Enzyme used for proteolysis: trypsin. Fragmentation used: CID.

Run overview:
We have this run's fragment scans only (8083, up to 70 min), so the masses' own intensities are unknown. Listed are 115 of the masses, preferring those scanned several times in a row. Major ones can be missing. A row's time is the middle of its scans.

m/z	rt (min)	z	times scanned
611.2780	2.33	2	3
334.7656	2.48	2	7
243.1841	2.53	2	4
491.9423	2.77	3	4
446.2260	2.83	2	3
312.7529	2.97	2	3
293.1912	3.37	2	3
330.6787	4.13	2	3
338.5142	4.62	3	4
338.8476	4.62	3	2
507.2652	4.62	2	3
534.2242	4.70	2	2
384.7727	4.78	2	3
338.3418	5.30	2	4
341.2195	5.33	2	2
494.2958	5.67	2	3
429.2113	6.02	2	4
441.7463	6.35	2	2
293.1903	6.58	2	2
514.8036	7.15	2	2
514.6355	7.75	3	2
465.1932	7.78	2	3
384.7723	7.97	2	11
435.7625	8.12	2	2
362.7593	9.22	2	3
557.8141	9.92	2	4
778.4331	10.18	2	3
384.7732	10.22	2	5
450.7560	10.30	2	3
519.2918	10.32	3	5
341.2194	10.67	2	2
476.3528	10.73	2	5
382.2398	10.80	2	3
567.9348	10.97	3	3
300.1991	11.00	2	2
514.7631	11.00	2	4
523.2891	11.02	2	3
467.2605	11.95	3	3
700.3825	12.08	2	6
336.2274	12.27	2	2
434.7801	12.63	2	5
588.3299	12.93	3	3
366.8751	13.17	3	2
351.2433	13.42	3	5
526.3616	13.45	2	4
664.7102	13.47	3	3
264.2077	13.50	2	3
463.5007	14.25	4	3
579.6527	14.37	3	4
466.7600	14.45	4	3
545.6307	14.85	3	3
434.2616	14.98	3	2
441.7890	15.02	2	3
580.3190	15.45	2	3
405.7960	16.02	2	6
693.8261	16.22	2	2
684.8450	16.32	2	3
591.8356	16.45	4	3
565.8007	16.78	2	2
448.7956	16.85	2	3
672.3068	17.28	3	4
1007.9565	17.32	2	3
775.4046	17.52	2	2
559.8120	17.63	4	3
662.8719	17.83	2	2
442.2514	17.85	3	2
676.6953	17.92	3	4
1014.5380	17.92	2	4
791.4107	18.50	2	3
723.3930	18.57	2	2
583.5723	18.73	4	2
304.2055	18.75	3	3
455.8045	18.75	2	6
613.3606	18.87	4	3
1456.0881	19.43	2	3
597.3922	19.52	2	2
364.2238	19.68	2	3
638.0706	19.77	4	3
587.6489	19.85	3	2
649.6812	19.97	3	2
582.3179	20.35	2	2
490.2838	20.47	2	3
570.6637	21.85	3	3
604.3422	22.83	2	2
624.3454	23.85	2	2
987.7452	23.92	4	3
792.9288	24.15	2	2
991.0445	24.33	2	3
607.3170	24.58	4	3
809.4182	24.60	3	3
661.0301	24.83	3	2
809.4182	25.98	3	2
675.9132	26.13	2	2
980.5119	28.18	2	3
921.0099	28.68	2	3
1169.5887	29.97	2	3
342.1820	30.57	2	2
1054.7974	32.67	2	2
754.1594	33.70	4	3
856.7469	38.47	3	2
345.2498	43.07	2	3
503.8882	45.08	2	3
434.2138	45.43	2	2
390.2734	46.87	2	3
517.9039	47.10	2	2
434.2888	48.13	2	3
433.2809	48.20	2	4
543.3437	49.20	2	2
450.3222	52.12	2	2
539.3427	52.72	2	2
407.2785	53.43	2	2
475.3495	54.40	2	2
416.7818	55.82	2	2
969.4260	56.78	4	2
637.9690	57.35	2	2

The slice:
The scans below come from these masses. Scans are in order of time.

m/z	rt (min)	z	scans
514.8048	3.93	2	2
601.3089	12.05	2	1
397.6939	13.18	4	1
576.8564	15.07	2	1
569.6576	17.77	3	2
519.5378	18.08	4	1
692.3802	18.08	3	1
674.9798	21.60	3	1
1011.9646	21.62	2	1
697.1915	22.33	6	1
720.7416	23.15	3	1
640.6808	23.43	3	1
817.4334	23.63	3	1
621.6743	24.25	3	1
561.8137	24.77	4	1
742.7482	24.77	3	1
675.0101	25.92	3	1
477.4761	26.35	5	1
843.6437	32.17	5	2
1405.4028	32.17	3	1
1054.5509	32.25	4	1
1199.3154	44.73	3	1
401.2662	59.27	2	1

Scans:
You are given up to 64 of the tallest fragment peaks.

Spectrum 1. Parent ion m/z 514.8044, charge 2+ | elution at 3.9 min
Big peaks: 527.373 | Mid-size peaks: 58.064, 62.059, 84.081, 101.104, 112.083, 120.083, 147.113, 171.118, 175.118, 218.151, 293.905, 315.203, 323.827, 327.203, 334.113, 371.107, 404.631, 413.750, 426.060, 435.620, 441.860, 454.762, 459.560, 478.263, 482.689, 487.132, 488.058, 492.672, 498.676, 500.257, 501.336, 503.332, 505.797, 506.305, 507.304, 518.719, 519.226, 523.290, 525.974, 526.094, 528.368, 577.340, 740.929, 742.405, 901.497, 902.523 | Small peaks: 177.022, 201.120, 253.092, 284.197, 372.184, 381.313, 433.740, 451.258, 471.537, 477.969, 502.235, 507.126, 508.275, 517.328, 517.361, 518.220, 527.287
Assignments: 84.081 = Imm-K-NH3, 120.083 = Imm-F, 175.118 = y1, 315.203 = b3, 505.797 = prec-H2O++, 506.305 = y4, 523.290 = b5, 577.340 = y5
Candidate: KSVHAAFIR (confidence 90%)

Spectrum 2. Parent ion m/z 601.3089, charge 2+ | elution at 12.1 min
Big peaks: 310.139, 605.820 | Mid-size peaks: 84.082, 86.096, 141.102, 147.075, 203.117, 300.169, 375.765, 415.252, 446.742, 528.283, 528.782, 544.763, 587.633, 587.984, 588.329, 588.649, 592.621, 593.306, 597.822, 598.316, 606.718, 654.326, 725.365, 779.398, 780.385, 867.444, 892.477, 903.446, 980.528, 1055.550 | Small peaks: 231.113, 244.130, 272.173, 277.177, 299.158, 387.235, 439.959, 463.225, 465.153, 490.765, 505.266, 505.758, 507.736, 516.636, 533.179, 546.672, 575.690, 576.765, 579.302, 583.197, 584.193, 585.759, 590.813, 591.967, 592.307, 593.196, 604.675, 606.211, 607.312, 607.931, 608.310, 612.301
Assignments: 86.096 = Imm-L/I, 147.075 = y1, 272.173 = a2, 300.169 = b2, 310.139 = y2, 446.742 = b7++, 528.283 = b8++, 544.763 = y8++, 592.307 = prec-H2O++, 779.398 = b6, 892.477 = b7, 1055.550 = b8
Candidate: IWGRHEIYQ (confidence 95%)

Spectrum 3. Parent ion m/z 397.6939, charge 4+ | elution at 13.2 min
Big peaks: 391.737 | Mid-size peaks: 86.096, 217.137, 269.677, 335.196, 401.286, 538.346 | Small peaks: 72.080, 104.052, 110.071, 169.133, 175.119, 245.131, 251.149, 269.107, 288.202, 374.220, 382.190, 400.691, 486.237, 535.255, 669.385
Assignments: 86.096 = Imm-L/I, 104.052 = Imm-M, 110.071 = Imm-H, 175.119 = y1, 269.107 = b2, 486.237 = y12+++, 535.255 = y9++
Candidate: MHHIGCQLCFSRR (confidence 75%)

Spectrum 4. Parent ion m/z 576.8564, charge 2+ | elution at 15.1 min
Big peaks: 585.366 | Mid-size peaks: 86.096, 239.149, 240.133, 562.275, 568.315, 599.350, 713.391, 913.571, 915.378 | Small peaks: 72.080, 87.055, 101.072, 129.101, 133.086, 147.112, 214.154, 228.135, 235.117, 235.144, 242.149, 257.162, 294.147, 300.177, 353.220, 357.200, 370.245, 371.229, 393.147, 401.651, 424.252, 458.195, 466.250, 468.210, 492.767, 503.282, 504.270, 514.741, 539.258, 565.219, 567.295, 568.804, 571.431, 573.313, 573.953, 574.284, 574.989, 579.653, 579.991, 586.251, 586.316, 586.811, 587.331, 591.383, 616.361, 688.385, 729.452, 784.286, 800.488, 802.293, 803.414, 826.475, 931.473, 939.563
Assignments: 72.080 = Imm-V, 86.096 = Imm-L/I, 101.072 = Imm-Q, 129.101 = y1-H2O, 147.112 = y1, 240.133 = b2, 257.162 = y2-H2O, 300.177 = y5-NH3++, 353.220 = b3, 424.252 = b4, 503.282 = y4, 599.350 = y5-NH3, 616.361 = y5, 729.452 = y6, 800.488 = y7, 913.571 = y8
Candidate: [Gln->pyro-Glu]-QKLALIEVQK (confidence 99%)

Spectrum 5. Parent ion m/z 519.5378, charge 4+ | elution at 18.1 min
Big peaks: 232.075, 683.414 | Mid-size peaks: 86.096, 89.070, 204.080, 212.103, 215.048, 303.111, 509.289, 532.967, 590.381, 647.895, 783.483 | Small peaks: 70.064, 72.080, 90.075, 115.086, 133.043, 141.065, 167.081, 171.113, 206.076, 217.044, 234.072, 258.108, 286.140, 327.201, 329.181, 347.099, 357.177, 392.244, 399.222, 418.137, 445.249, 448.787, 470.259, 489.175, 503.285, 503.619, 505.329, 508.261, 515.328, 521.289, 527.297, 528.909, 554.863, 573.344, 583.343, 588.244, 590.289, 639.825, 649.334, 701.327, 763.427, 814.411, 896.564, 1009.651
Assignments: 70.064 = Imm-P, 72.080 = Imm-V, 86.096 = Imm-L/I, 448.787 = b9++, 590.289 = y10++, 639.825 = y11++, 896.564 = b9
Candidate: KTGGLQLVVYADTDSVRPR (confidence 60%)

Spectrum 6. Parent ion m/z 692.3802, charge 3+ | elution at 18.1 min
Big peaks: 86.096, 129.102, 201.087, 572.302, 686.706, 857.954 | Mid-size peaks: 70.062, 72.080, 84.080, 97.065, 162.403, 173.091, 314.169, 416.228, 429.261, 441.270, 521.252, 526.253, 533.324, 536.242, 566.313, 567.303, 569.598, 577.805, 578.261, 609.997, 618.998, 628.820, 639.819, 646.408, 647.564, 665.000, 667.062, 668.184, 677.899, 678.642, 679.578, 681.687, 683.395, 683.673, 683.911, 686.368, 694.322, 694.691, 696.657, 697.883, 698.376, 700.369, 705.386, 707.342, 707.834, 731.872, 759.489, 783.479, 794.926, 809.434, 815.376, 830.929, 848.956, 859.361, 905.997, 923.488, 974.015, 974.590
Assignments: 70.062 = Imm-P, 72.080 = Imm-V, 84.080 = Imm-K-NH3, 86.096 = Imm-L/I, 639.819 = y11++, 686.368 = prec-H2O+++, 686.706 = prec-NH3+++, 857.954 = y15-NH3++, 923.488 = y17++, 974.015 = y18++
Candidate: KTGGLQLVVYADTDSVRPR (confidence 60%)

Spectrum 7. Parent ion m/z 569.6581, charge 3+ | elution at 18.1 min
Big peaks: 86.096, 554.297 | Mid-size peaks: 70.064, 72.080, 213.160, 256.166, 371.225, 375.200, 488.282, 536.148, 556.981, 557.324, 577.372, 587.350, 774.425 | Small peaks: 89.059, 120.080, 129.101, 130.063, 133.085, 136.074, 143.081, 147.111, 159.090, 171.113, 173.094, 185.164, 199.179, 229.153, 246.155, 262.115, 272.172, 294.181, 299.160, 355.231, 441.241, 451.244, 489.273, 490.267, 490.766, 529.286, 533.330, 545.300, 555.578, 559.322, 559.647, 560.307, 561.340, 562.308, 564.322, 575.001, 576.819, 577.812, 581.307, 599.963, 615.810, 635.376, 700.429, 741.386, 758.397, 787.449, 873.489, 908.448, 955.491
Assignments: 72.080 = Imm-V, 86.096 = Imm-L/I, 199.179 = a2, 246.155 = y2, 294.181 = y5++, 375.200 = y3, 488.282 = y4, 564.322 = b5, 587.350 = y5, 700.429 = y6, 758.397 = b14-NH3++, 908.448 = b8
Candidate: LLAEHETNVLVLEAR (confidence 65%)

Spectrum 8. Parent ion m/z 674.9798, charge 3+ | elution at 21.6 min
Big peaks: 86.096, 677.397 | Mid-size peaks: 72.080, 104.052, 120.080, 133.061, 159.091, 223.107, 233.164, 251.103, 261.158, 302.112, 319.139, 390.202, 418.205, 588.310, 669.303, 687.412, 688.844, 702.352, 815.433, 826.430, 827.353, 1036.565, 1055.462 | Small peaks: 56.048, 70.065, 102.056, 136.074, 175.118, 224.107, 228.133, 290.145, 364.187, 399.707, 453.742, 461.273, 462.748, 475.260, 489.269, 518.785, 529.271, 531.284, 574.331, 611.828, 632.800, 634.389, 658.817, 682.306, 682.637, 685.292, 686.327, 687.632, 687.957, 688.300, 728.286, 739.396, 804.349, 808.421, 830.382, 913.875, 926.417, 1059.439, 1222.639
Assignments: 86.096 = Imm-L/I, 102.056 = Imm-E, 104.052 = Imm-M, 136.074 = Imm-Y, 175.118 = y1, 223.107 = a2, 251.103 = b2, 290.145 = y2, 364.187 = b3, 399.707 = y7-NH3++, 418.205 = y3, 531.284 = y4, 588.310 = y5, 669.303 = prec-NH3+++, 702.352 = y6, 804.349 = b6, 815.433 = y7, 830.382 = y14++, 1059.439 = b9-H2O
Candidate: SYLYNYEGSMLNGLQDR (confidence 99%)

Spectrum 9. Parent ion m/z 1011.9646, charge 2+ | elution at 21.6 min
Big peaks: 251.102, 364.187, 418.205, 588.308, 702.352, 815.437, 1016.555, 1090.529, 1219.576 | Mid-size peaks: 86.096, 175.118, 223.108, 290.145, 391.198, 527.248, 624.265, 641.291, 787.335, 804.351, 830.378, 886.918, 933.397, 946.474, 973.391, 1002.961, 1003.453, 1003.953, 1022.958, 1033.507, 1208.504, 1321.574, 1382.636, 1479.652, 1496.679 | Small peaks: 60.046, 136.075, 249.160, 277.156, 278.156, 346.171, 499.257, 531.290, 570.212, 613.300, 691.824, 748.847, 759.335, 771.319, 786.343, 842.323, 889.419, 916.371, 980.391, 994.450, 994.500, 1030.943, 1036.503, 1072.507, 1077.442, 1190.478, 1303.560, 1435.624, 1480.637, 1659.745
The same neutral mass as scan 8, at another charge and at about the same time. Recurring here: scan 8's y1, y2, y3, y4, y5, y6, y7 and y14++.
Assignments: 86.096 = Imm-L/I, 136.075 = Imm-Y, 175.118 = y1, 223.108 = a2, 249.160 = int YL-CO, 251.102 = b2, 277.156 = int YL, 290.145 = y2, 346.171 = b3-H2O, 364.187 = b3, 391.198 = int LYN, 418.205 = y3, 499.257 = a4, 527.248 = b4, 531.290 = y4, 588.308 = y5, 613.300 = a5, 624.265 = b5-NH3, 641.291 = b5, 691.824 = y12++, 702.352 = y6, 748.847 = y13++, 786.343 = b6-H2O, 787.335 = b6-NH3, 804.351 = b6, 815.437 = y7, 830.378 = y14++, 886.918 = y15++, 916.371 = b7-NH3, 933.397 = b7, 946.474 = y8, 973.391 = b8-NH3, 1002.961 = prec-H2O++, 1003.453 = prec-NH3++, 1003.953 = prec-NH3++ isotope, 1033.507 = y9, 1072.507 = y10-H2O, 1077.442 = b9, 1090.529 = y10, 1190.478 = b10-H2O, 1208.504 = b10, 1219.576 = y11, 1303.560 = b11-H2O, 1321.574 = b11, 1382.636 = y12, 1435.624 = b12, 1479.652 = y13-NH3, 1496.679 = y13, 1659.745 = y14
Candidate: SYLYNYEGSMLNGLQDR (confidence 99%)

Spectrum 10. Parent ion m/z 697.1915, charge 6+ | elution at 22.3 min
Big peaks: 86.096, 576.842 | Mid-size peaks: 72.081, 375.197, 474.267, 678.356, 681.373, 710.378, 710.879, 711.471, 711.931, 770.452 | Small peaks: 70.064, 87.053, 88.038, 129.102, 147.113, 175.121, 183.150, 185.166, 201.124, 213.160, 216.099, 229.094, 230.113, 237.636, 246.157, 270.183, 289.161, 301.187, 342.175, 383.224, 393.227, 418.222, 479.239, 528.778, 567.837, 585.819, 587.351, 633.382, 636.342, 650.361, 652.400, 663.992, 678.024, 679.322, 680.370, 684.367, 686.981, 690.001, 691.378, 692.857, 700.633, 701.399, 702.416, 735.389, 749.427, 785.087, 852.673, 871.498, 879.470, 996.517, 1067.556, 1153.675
Assignments: 70.064 = Imm-P, 72.081 = Imm-V, 86.096 = Imm-L/I, 175.121 = y1, 216.099 = int TGG, 229.094 = int GGN, 237.636 = y4++, 246.157 = y2, 375.197 = y3, 474.267 = y4, 479.239 = b8++, 528.778 = b9++, 587.351 = y5, 735.389 = b13++
Candidate: IKYTHNEAVITQAEVEEVHQFTPFHEITGGNAIVEAR (confidence 60%)

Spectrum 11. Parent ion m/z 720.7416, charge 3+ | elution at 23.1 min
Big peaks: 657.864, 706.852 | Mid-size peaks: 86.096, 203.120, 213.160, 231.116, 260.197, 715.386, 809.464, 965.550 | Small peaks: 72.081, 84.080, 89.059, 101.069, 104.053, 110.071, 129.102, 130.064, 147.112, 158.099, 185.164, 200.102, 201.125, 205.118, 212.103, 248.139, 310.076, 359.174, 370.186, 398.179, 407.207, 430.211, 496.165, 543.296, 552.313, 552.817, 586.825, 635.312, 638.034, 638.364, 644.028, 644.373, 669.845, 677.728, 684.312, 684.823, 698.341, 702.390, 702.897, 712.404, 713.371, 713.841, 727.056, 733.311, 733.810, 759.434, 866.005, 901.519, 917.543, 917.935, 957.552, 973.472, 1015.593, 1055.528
Assignments: 72.081 = Imm-V, 84.080 = Imm-K-NH3, 86.096 = Imm-L/I, 101.069 = Imm-Q, 104.053 = Imm-M, 110.071 = Imm-H, 203.120 = a2, 205.118 = y3++, 231.116 = b2, 359.174 = b3, 430.211 = b4, 543.296 = b5, 702.390 = y11++, 702.897 = y11++ isotope, 809.464 = y13++, 866.005 = y14++, 901.519 = y7, 965.550 = y16++
Candidate: MVQAITLEIFLNHKIHPR (confidence 90%)

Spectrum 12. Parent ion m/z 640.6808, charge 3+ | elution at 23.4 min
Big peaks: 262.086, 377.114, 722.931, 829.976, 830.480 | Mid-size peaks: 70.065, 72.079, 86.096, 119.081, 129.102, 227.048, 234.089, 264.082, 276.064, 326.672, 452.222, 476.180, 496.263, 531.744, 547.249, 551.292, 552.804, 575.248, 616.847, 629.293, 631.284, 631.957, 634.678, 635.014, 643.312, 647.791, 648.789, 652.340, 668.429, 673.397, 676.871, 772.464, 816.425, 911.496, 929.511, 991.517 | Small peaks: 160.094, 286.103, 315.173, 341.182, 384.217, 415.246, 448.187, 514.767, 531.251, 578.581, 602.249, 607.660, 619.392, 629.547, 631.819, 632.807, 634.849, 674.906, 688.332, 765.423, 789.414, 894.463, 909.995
Assignments: 70.065 = Imm-P, 72.079 = Imm-V, 86.096 = Imm-L/I, 234.089 = a2, 262.086 = b2, 276.064 = int C[Carbamidomethyl]D, 326.672 = y5++, 377.114 = b3, 448.187 = a4, 452.222 = y3, 476.180 = b4, 496.263 = y8++, 551.292 = y4, 552.804 = y9++, 575.248 = b5, 616.847 = y10++, 634.678 = prec-H2O+++, 634.849 = b11++, 652.340 = y5, 673.397 = y11++, 688.332 = b6, 722.931 = y12++, 765.423 = y6, 772.464 = y13++, 816.425 = b7, 829.976 = y14++, 830.480 = y14++ isotope, 894.463 = y7, 909.995 = y15++, 911.496 = b8-H2O, 929.511 = b8, 991.517 = y8
Candidate: TC[Carbamidomethyl]DVVLKLPELTVYNR (confidence 99%)

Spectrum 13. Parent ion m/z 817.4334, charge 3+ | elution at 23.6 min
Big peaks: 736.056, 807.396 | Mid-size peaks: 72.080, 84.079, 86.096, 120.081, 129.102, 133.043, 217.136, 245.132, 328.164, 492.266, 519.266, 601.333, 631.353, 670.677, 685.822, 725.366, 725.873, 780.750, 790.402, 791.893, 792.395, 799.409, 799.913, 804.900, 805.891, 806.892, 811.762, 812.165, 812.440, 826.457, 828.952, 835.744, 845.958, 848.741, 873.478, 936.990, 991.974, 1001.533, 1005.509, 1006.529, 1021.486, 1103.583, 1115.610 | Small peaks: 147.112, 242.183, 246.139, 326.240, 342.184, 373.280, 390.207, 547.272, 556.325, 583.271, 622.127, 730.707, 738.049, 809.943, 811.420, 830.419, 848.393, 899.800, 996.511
Assignments: 72.080 = Imm-V, 86.096 = Imm-L/I, 217.136 = a2, 245.132 = b2, 342.184 = b3, 390.207 = y4, 492.266 = y9-H2O++, 547.272 = b10++, 631.353 = y6, 725.366 = b13++, 725.873 = b13++ isotope, 736.056 = y20+++, 811.420 = prec-H2O+++, 811.762 = prec-NH3+++, 828.952 = y15++, 845.958 = b15++, 873.478 = y8, 936.990 = y17++, 996.511 = y18-H2O++, 1001.533 = y9, 1005.509 = y18++, 1103.583 = y20++
Candidate: LMPVHTDADIDKIQLEIQAGSR (confidence 99%)

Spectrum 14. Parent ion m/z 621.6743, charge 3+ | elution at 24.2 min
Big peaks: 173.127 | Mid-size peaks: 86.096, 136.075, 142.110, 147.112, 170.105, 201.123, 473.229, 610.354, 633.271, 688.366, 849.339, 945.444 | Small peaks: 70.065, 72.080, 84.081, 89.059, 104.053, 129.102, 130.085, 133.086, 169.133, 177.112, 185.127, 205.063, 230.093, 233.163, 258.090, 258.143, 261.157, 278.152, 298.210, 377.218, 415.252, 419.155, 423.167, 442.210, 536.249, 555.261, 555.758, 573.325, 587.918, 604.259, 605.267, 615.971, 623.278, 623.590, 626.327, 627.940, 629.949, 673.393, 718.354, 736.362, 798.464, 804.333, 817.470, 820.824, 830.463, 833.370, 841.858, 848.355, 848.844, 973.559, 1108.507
Assignments: nothing assigned
Candidate: no confident match

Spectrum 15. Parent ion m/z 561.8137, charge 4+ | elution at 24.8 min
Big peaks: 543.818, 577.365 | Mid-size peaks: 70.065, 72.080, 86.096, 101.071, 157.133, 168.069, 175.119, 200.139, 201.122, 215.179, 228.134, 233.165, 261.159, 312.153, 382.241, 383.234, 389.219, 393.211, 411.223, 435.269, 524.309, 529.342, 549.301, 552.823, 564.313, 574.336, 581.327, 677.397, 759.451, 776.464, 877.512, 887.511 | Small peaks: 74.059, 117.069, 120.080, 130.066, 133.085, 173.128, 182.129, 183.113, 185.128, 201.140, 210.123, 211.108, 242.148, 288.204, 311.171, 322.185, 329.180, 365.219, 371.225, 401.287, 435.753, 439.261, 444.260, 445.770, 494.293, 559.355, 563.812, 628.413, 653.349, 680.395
Assignments: 70.065 = Imm-P, 72.080 = Imm-V, 74.059 = y1++, 86.096 = Imm-L/I, 101.071 = Imm-Q, 157.133 = a2, 185.128 = b2, 445.770 = y8++, 494.293 = y4, 581.327 = y5, 680.395 = y6, 776.464 = y7-NH3
Candidate: ALQGWKELPTETPLVSAYLK (confidence 90%)

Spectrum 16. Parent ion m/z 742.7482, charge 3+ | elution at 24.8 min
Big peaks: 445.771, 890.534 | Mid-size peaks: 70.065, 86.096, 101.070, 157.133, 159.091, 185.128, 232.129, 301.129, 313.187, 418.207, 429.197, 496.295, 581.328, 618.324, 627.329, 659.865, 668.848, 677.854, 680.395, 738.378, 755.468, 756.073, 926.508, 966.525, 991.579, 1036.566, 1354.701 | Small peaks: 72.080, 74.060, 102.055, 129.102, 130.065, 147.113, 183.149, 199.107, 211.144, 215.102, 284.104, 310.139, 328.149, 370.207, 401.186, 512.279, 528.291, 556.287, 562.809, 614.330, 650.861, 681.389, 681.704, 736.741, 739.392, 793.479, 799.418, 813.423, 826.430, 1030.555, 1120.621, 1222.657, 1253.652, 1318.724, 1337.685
Compared with scan 15, this peptide measures about 18.00 Da lighter. Shared peaks include that scan's b2, y1++, y5, y6 and y8++.
Assignments: 70.065 = Imm-P, 72.080 = Imm-V, 74.060 = y1++, 86.096 = Imm-L/I, 101.070 = Imm-Q, 102.055 = Imm-E, 129.102 = y1-H2O, 147.113 = y1, 157.133 = a2, 159.091 = Imm-W, 183.149 = int LP-CO, 185.128 = b2, 199.107 = int TP, 211.144 = int LP, 310.139 = int PT[Dehydrated]E, 313.187 = b3, 328.149 = int ETP, 370.207 = b4, 445.771 = y8++, 496.295 = y9++, 512.279 = b9++, 528.291 = a5, 556.287 = b5, 581.328 = y5, 618.324 = b11++, 650.861 = y12++, 668.848 = b12++, 680.395 = y6, 736.741 = prec-H2O+++, 793.479 = y7, 813.423 = b7, 890.534 = y8, 926.508 = b8, 991.579 = y9, 1120.621 = y10
Candidate: ALQGWKELPT[Dehydrated]ETPLVSAYLK (confidence 75%) or ALQGWKELPTE[Dehydrated]TPLVSAYLK (confidence 15%)

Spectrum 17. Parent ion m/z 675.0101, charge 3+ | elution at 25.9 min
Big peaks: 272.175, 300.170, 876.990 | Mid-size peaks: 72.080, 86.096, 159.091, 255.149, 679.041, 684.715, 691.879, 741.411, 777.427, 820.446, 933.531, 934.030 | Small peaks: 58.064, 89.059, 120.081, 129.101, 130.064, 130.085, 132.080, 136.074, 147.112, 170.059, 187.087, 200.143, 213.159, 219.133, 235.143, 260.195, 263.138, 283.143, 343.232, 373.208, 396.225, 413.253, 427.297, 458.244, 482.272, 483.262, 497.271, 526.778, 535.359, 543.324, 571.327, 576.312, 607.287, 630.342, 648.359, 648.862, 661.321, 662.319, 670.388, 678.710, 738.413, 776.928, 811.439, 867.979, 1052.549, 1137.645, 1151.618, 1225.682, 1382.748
Assignments: 72.080 = Imm-V, 86.096 = Imm-L/I, 120.081 = Imm-F, 129.101 = y1-H2O, 130.085 = y1-NH3, 136.074 = Imm-Y, 147.112 = y1, 235.143 = a2, 263.138 = b2, 373.208 = y3, 630.342 = y6
Candidate: VYTYNYESILFSGIPEK (confidence 90%)

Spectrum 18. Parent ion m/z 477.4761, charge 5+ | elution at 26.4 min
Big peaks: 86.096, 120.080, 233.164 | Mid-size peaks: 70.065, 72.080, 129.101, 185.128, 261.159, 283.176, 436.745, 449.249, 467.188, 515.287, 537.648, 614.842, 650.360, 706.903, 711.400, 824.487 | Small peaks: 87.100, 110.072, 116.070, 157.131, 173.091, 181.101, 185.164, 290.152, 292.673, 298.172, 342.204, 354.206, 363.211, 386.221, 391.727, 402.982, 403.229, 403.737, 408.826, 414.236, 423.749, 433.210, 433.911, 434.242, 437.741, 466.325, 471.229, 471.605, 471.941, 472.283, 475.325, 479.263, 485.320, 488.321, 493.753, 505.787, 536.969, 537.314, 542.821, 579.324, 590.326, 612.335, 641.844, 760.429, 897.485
Assignments: 70.065 = Imm-P, 72.080 = Imm-V, 86.096 = Imm-L/I, 87.100 = Imm-L/I isotope, 110.072 = Imm-H, 120.080 = Imm-F, 129.101 = y1-H2O, 157.131 = int LA-CO, 185.128 = int LA, 233.164 = a2, 261.159 = b2, 414.236 = int GDIK, 433.210 = b4, 433.911 = y12+++, 434.242 = y12+++ isotope, 436.745 = b8++, 449.249 = y8++, 471.605 = y13+++, 471.941 = y13+++ isotope, 505.787 = y9++, 536.969 = y15+++, 542.821 = b10++, 579.324 = y10++, 590.326 = y5, 614.842 = y11++, 641.844 = y12-NH3++, 650.360 = y12++, 706.903 = y13++, 760.429 = y7, 897.485 = y8
Candidate: FLGDIKTPVLAAFLHGISNNKK (confidence 99%)

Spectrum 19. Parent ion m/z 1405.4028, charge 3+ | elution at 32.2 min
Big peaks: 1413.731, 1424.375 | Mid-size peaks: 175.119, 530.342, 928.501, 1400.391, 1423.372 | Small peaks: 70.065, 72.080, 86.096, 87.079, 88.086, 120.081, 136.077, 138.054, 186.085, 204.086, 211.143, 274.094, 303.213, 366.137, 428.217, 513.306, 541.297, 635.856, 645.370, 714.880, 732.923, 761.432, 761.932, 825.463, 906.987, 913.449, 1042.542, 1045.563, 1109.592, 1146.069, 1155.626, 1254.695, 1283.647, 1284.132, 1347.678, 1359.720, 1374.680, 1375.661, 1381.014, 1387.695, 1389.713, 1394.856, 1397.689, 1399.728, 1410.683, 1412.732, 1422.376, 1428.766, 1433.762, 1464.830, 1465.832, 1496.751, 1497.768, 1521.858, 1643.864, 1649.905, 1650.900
Assignments: 70.065 = Imm-P, 72.080 = Imm-V, 86.096 = Imm-L/I, 120.081 = Imm-F, 136.077 = Imm-Y, 175.119 = y1, 303.213 = y2, 428.217 = b4, 513.306 = a5, 530.342 = y4, 541.297 = b5, 645.370 = y5, 732.923 = y12++, 761.432 = y13++, 761.932 = y13++ isotope, 825.463 = y14++, 906.987 = y15++, 913.449 = b8-NH3, 928.501 = y7, 1042.542 = y8, 1155.626 = y9, 1254.695 = y10, 1359.720 = y22++, 1399.728 = prec-NH3+++, 1464.830 = y12, 1465.832 = y12 isotope, 1496.751 = b12, 1521.858 = y13, 1643.864 = b27++, 1649.905 = y14, 1650.900 = y14 isotope
Candidate: ALNEINQFYQKFPQYLQYLYQGPIVLNPWDQVKR (confidence 90%)

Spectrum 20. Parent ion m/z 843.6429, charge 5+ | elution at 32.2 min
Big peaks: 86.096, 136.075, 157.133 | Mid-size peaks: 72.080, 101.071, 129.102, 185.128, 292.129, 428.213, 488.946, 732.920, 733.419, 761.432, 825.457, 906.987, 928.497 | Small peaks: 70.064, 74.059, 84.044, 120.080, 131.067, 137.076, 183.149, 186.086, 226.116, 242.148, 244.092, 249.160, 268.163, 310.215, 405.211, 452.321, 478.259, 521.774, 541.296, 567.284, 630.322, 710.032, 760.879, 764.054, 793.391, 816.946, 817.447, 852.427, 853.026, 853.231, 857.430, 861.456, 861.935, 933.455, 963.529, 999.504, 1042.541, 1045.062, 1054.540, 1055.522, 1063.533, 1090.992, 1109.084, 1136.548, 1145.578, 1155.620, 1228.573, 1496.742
The same neutral mass as scan 19, at another charge and at about the same time. Recurring here: scan 19's b12, y7, y8, y9, y12++, y13++, y14++ and y15++.
Assignments: 70.064 = Imm-P, 72.080 = Imm-V, 84.044 = Imm-E-H2O, 86.096 = Imm-L/I, 101.071 = Imm-Q, 120.080 = Imm-F, 136.075 = Imm-Y, 137.076 = Imm-Y isotope, 157.133 = a2, 185.128 = b2, 186.086 = int QG, 226.116 = int PQ, 242.148 = int LQ, 244.092 = int NE, 268.163 = int GPI, 292.129 = int YQ, 405.211 = int QYL, 428.213 = b4, 488.946 = y12+++, 521.774 = y8++, 541.296 = b5, 630.322 = int PQYLQ, 732.920 = y12++, 733.419 = y12++ isotope, 761.432 = y13++, 816.946 = y14-NH3++, 817.447 = y14-NH3++ isotope, 825.457 = y14++, 852.427 = b14-H2O++, 906.987 = y15++, 928.497 = y7, 963.529 = y16++, 999.504 = b16++, 1042.541 = y8, 1045.062 = y17++, 1054.540 = b17-H2O++, 1063.533 = b17++, 1109.084 = y18++, 1136.548 = b18-NH3++, 1155.620 = y9, 1496.742 = b12
Candidate: ALNEINQFYQKFPQYLQYLYQGPIVLNPWDQVKR (confidence 90%)

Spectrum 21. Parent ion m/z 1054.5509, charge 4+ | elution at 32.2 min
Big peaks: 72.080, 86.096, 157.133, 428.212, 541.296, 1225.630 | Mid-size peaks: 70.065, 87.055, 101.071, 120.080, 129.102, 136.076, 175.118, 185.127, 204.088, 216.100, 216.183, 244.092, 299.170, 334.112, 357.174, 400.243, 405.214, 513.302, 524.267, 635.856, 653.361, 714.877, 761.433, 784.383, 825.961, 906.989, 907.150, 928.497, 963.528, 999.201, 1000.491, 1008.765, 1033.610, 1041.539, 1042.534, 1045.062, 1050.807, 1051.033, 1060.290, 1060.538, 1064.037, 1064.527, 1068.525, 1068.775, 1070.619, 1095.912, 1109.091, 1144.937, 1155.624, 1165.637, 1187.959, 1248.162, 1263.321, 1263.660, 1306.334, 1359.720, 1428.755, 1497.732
Compared with scan 19, this peptide measures about 0.99 Da heavier. The peaks in common include scan 19's b5, y1, y7, y8, y9, y13++, y15++ and y22++. Shifted by that mass: scan 19's b12 to 1497.732.
Assignments: 70.065 = Imm-P, 72.080 = Imm-V, 86.096 = Imm-L/I, 87.055 = Imm-N, 101.071 = Imm-Q, 120.080 = Imm-F, 136.076 = Imm-Y, 157.133 = a2, 175.118 = y1, 185.127 = b2, 244.092 = int NE, 299.170 = b3, 357.174 = int LNE, 405.214 = int QYL, 428.212 = b4, 513.302 = a5, 524.267 = b5-NH3, 541.296 = b5, 761.433 = y13++, 784.383 = b7, 906.989 = y15++, 928.497 = y7, 963.528 = y16++, 1042.534 = y8, 1045.062 = y17++, 1064.037 = b17++, 1109.091 = y18++, 1155.624 = y9, 1165.637 = y19++, 1225.630 = y29+++, 1263.321 = y30+++, 1263.660 = y30+++ isotope, 1306.334 = y31+++, 1359.720 = y22++, 1497.732 = b12
Candidate: ALNEIN[Deamidated]QFYQKFPQYLQYLYQGPIVLNPWDQVKR (confidence 60%) or ALNEINQ[Deamidated]FYQKFPQYLQYLYQGPIVLNPWDQVKR (confidence 25%)

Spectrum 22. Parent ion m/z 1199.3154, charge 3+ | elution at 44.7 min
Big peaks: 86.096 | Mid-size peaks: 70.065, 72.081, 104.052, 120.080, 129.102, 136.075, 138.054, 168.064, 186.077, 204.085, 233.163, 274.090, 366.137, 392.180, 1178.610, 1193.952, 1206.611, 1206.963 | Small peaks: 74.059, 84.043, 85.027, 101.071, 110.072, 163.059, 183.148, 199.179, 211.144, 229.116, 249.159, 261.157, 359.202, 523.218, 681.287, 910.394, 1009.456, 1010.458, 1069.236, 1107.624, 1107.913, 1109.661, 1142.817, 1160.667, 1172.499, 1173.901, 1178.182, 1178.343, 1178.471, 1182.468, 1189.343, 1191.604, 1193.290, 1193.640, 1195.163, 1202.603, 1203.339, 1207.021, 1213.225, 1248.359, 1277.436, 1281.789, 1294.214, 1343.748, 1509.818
Assignments: 70.065 = Imm-P, 72.081 = Imm-V, 74.059 = Imm-T, 84.043 = Imm-E-H2O, 86.096 = Imm-L/I, 101.071 = Imm-Q, 104.052 = Imm-M, 136.075 = Imm-Y, 249.159 = a2, 359.202 = y3, 392.180 = b3, 523.218 = b4, 681.287 = b6, 910.394 = b8, 1009.456 = b9, 1010.458 = b9 isotope, 1193.290 = prec-H2O+++, 1294.214 = y23++, 1343.748 = y24++
Candidate: YLDMGTTQVSLATIESILMMTLELEKLVLPSR (confidence 60%)

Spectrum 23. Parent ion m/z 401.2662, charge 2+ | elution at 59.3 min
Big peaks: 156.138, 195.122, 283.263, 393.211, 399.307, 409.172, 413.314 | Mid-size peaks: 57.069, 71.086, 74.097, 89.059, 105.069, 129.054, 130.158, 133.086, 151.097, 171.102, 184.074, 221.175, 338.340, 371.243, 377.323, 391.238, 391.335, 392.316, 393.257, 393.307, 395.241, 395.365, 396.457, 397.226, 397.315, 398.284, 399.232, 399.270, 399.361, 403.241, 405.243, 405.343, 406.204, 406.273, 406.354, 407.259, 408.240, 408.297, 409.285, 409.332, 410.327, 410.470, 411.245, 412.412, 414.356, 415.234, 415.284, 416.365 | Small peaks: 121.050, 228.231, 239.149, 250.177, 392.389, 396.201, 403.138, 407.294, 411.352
Assignments: 393.257 = y3, 409.285 = b4
Candidate: VPLVVFK (confidence 55%)

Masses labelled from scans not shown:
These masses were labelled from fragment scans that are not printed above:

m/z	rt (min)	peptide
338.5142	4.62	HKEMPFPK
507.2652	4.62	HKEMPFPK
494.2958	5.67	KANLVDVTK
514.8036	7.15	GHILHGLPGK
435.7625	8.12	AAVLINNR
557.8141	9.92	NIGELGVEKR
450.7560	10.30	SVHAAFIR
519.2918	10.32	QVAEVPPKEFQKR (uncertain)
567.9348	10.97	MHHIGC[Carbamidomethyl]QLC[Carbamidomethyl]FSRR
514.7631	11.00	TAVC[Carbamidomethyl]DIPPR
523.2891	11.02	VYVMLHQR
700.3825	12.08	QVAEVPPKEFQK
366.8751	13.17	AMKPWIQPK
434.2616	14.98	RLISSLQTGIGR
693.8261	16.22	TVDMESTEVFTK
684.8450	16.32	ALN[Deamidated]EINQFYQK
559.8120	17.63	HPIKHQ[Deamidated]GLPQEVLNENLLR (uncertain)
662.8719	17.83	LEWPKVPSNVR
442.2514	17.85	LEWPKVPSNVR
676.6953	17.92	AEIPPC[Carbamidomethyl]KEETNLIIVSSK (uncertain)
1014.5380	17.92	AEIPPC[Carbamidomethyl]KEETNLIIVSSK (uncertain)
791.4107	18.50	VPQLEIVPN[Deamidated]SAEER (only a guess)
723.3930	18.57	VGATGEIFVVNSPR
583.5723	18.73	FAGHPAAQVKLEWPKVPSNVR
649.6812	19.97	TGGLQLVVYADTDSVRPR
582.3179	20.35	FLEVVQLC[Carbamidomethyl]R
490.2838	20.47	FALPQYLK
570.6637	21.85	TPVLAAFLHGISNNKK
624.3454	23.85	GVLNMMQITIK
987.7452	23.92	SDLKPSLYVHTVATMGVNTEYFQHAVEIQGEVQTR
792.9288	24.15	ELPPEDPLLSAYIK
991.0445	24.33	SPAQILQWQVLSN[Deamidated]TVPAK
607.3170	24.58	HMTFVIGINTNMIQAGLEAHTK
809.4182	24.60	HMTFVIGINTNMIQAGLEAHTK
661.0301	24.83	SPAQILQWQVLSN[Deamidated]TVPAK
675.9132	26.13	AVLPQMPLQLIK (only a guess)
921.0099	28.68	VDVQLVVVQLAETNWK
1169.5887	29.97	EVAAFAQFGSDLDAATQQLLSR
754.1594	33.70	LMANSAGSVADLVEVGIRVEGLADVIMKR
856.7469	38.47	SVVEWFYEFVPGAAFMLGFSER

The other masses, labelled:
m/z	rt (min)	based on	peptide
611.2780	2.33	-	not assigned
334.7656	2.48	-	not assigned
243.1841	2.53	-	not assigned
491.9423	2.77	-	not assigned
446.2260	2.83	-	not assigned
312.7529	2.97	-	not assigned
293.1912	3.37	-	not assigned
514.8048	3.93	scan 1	KSVHAAFIR
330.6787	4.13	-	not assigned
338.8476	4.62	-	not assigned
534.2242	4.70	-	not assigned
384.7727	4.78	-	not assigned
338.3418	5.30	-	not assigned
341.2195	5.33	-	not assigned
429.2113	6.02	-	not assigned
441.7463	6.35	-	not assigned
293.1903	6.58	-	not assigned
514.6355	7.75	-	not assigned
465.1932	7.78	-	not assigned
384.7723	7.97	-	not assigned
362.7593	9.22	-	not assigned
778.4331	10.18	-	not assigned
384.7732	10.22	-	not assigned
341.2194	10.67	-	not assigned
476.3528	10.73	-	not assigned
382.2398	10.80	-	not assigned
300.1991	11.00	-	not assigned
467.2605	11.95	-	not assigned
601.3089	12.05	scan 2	IWGRHEIYQ
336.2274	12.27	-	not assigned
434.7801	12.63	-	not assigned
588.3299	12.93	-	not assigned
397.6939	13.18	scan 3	MHHIGCQLCFSRR (uncertain)
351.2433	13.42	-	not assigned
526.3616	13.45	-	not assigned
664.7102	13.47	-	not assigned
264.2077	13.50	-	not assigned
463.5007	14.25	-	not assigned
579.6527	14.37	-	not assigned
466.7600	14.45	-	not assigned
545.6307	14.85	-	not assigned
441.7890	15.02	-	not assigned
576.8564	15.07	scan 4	[Gln->pyro-Glu]-QKLALIEVQK
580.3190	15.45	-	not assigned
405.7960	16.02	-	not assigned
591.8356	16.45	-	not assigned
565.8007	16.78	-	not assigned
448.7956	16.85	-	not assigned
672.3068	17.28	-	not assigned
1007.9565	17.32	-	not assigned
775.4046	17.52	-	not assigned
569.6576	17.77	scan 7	LLAEHETNVLVLEAR (uncertain)
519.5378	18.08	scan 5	KTGGLQLVVYADTDSVRPR (uncertain)
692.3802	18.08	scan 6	KTGGLQLVVYADTDSVRPR (uncertain)
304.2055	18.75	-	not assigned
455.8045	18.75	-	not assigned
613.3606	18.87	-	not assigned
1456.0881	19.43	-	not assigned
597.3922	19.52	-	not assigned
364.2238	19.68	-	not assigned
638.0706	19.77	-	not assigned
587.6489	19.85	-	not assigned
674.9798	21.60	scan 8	SYLYNYEGSMLNGLQDR
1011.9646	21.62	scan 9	SYLYNYEGSMLNGLQDR
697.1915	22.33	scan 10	IKYTHNEAVITQAEVEEVHQFTPFHEITGGNAIVEAR (uncertain)
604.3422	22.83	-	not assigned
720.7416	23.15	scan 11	MVQAITLEIFLNHKIHPR
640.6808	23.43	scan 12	TC[Carbamidomethyl]DVVLKLPELTVYNR
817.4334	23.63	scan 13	LMPVHTDADIDKIQLEIQAGSR
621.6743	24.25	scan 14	not assigned
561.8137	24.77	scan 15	ALQGWKELPTETPLVSAYLK
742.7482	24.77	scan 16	ALQGWKELPT[Dehydrated]ETPLVSAYLK (site uncertain)
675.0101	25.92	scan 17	VYTYNYESILFSGIPEK
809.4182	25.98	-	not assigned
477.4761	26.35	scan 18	FLGDIKTPVLAAFLHGISNNKK
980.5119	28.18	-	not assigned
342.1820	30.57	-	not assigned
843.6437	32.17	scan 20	ALNEINQFYQKFPQYLQYLYQGPIVLNPWDQVKR
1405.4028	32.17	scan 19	ALNEINQFYQKFPQYLQYLYQGPIVLNPWDQVKR
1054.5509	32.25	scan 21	ALNEIN[Deamidated]QFYQKFPQYLQYLYQGPIVLNPWDQVKR (site uncertain)
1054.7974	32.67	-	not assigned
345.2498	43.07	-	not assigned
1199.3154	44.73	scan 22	YLDMGTTQVSLATIESILMMTLELEKLVLPSR (uncertain)
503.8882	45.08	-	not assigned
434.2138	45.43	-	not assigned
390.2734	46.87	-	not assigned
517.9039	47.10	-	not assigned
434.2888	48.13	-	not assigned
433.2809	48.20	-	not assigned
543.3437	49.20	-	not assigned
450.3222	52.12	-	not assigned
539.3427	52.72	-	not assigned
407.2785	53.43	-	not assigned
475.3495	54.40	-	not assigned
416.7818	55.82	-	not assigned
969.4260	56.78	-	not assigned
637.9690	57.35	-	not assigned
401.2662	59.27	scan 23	VPLVVFK (uncertain)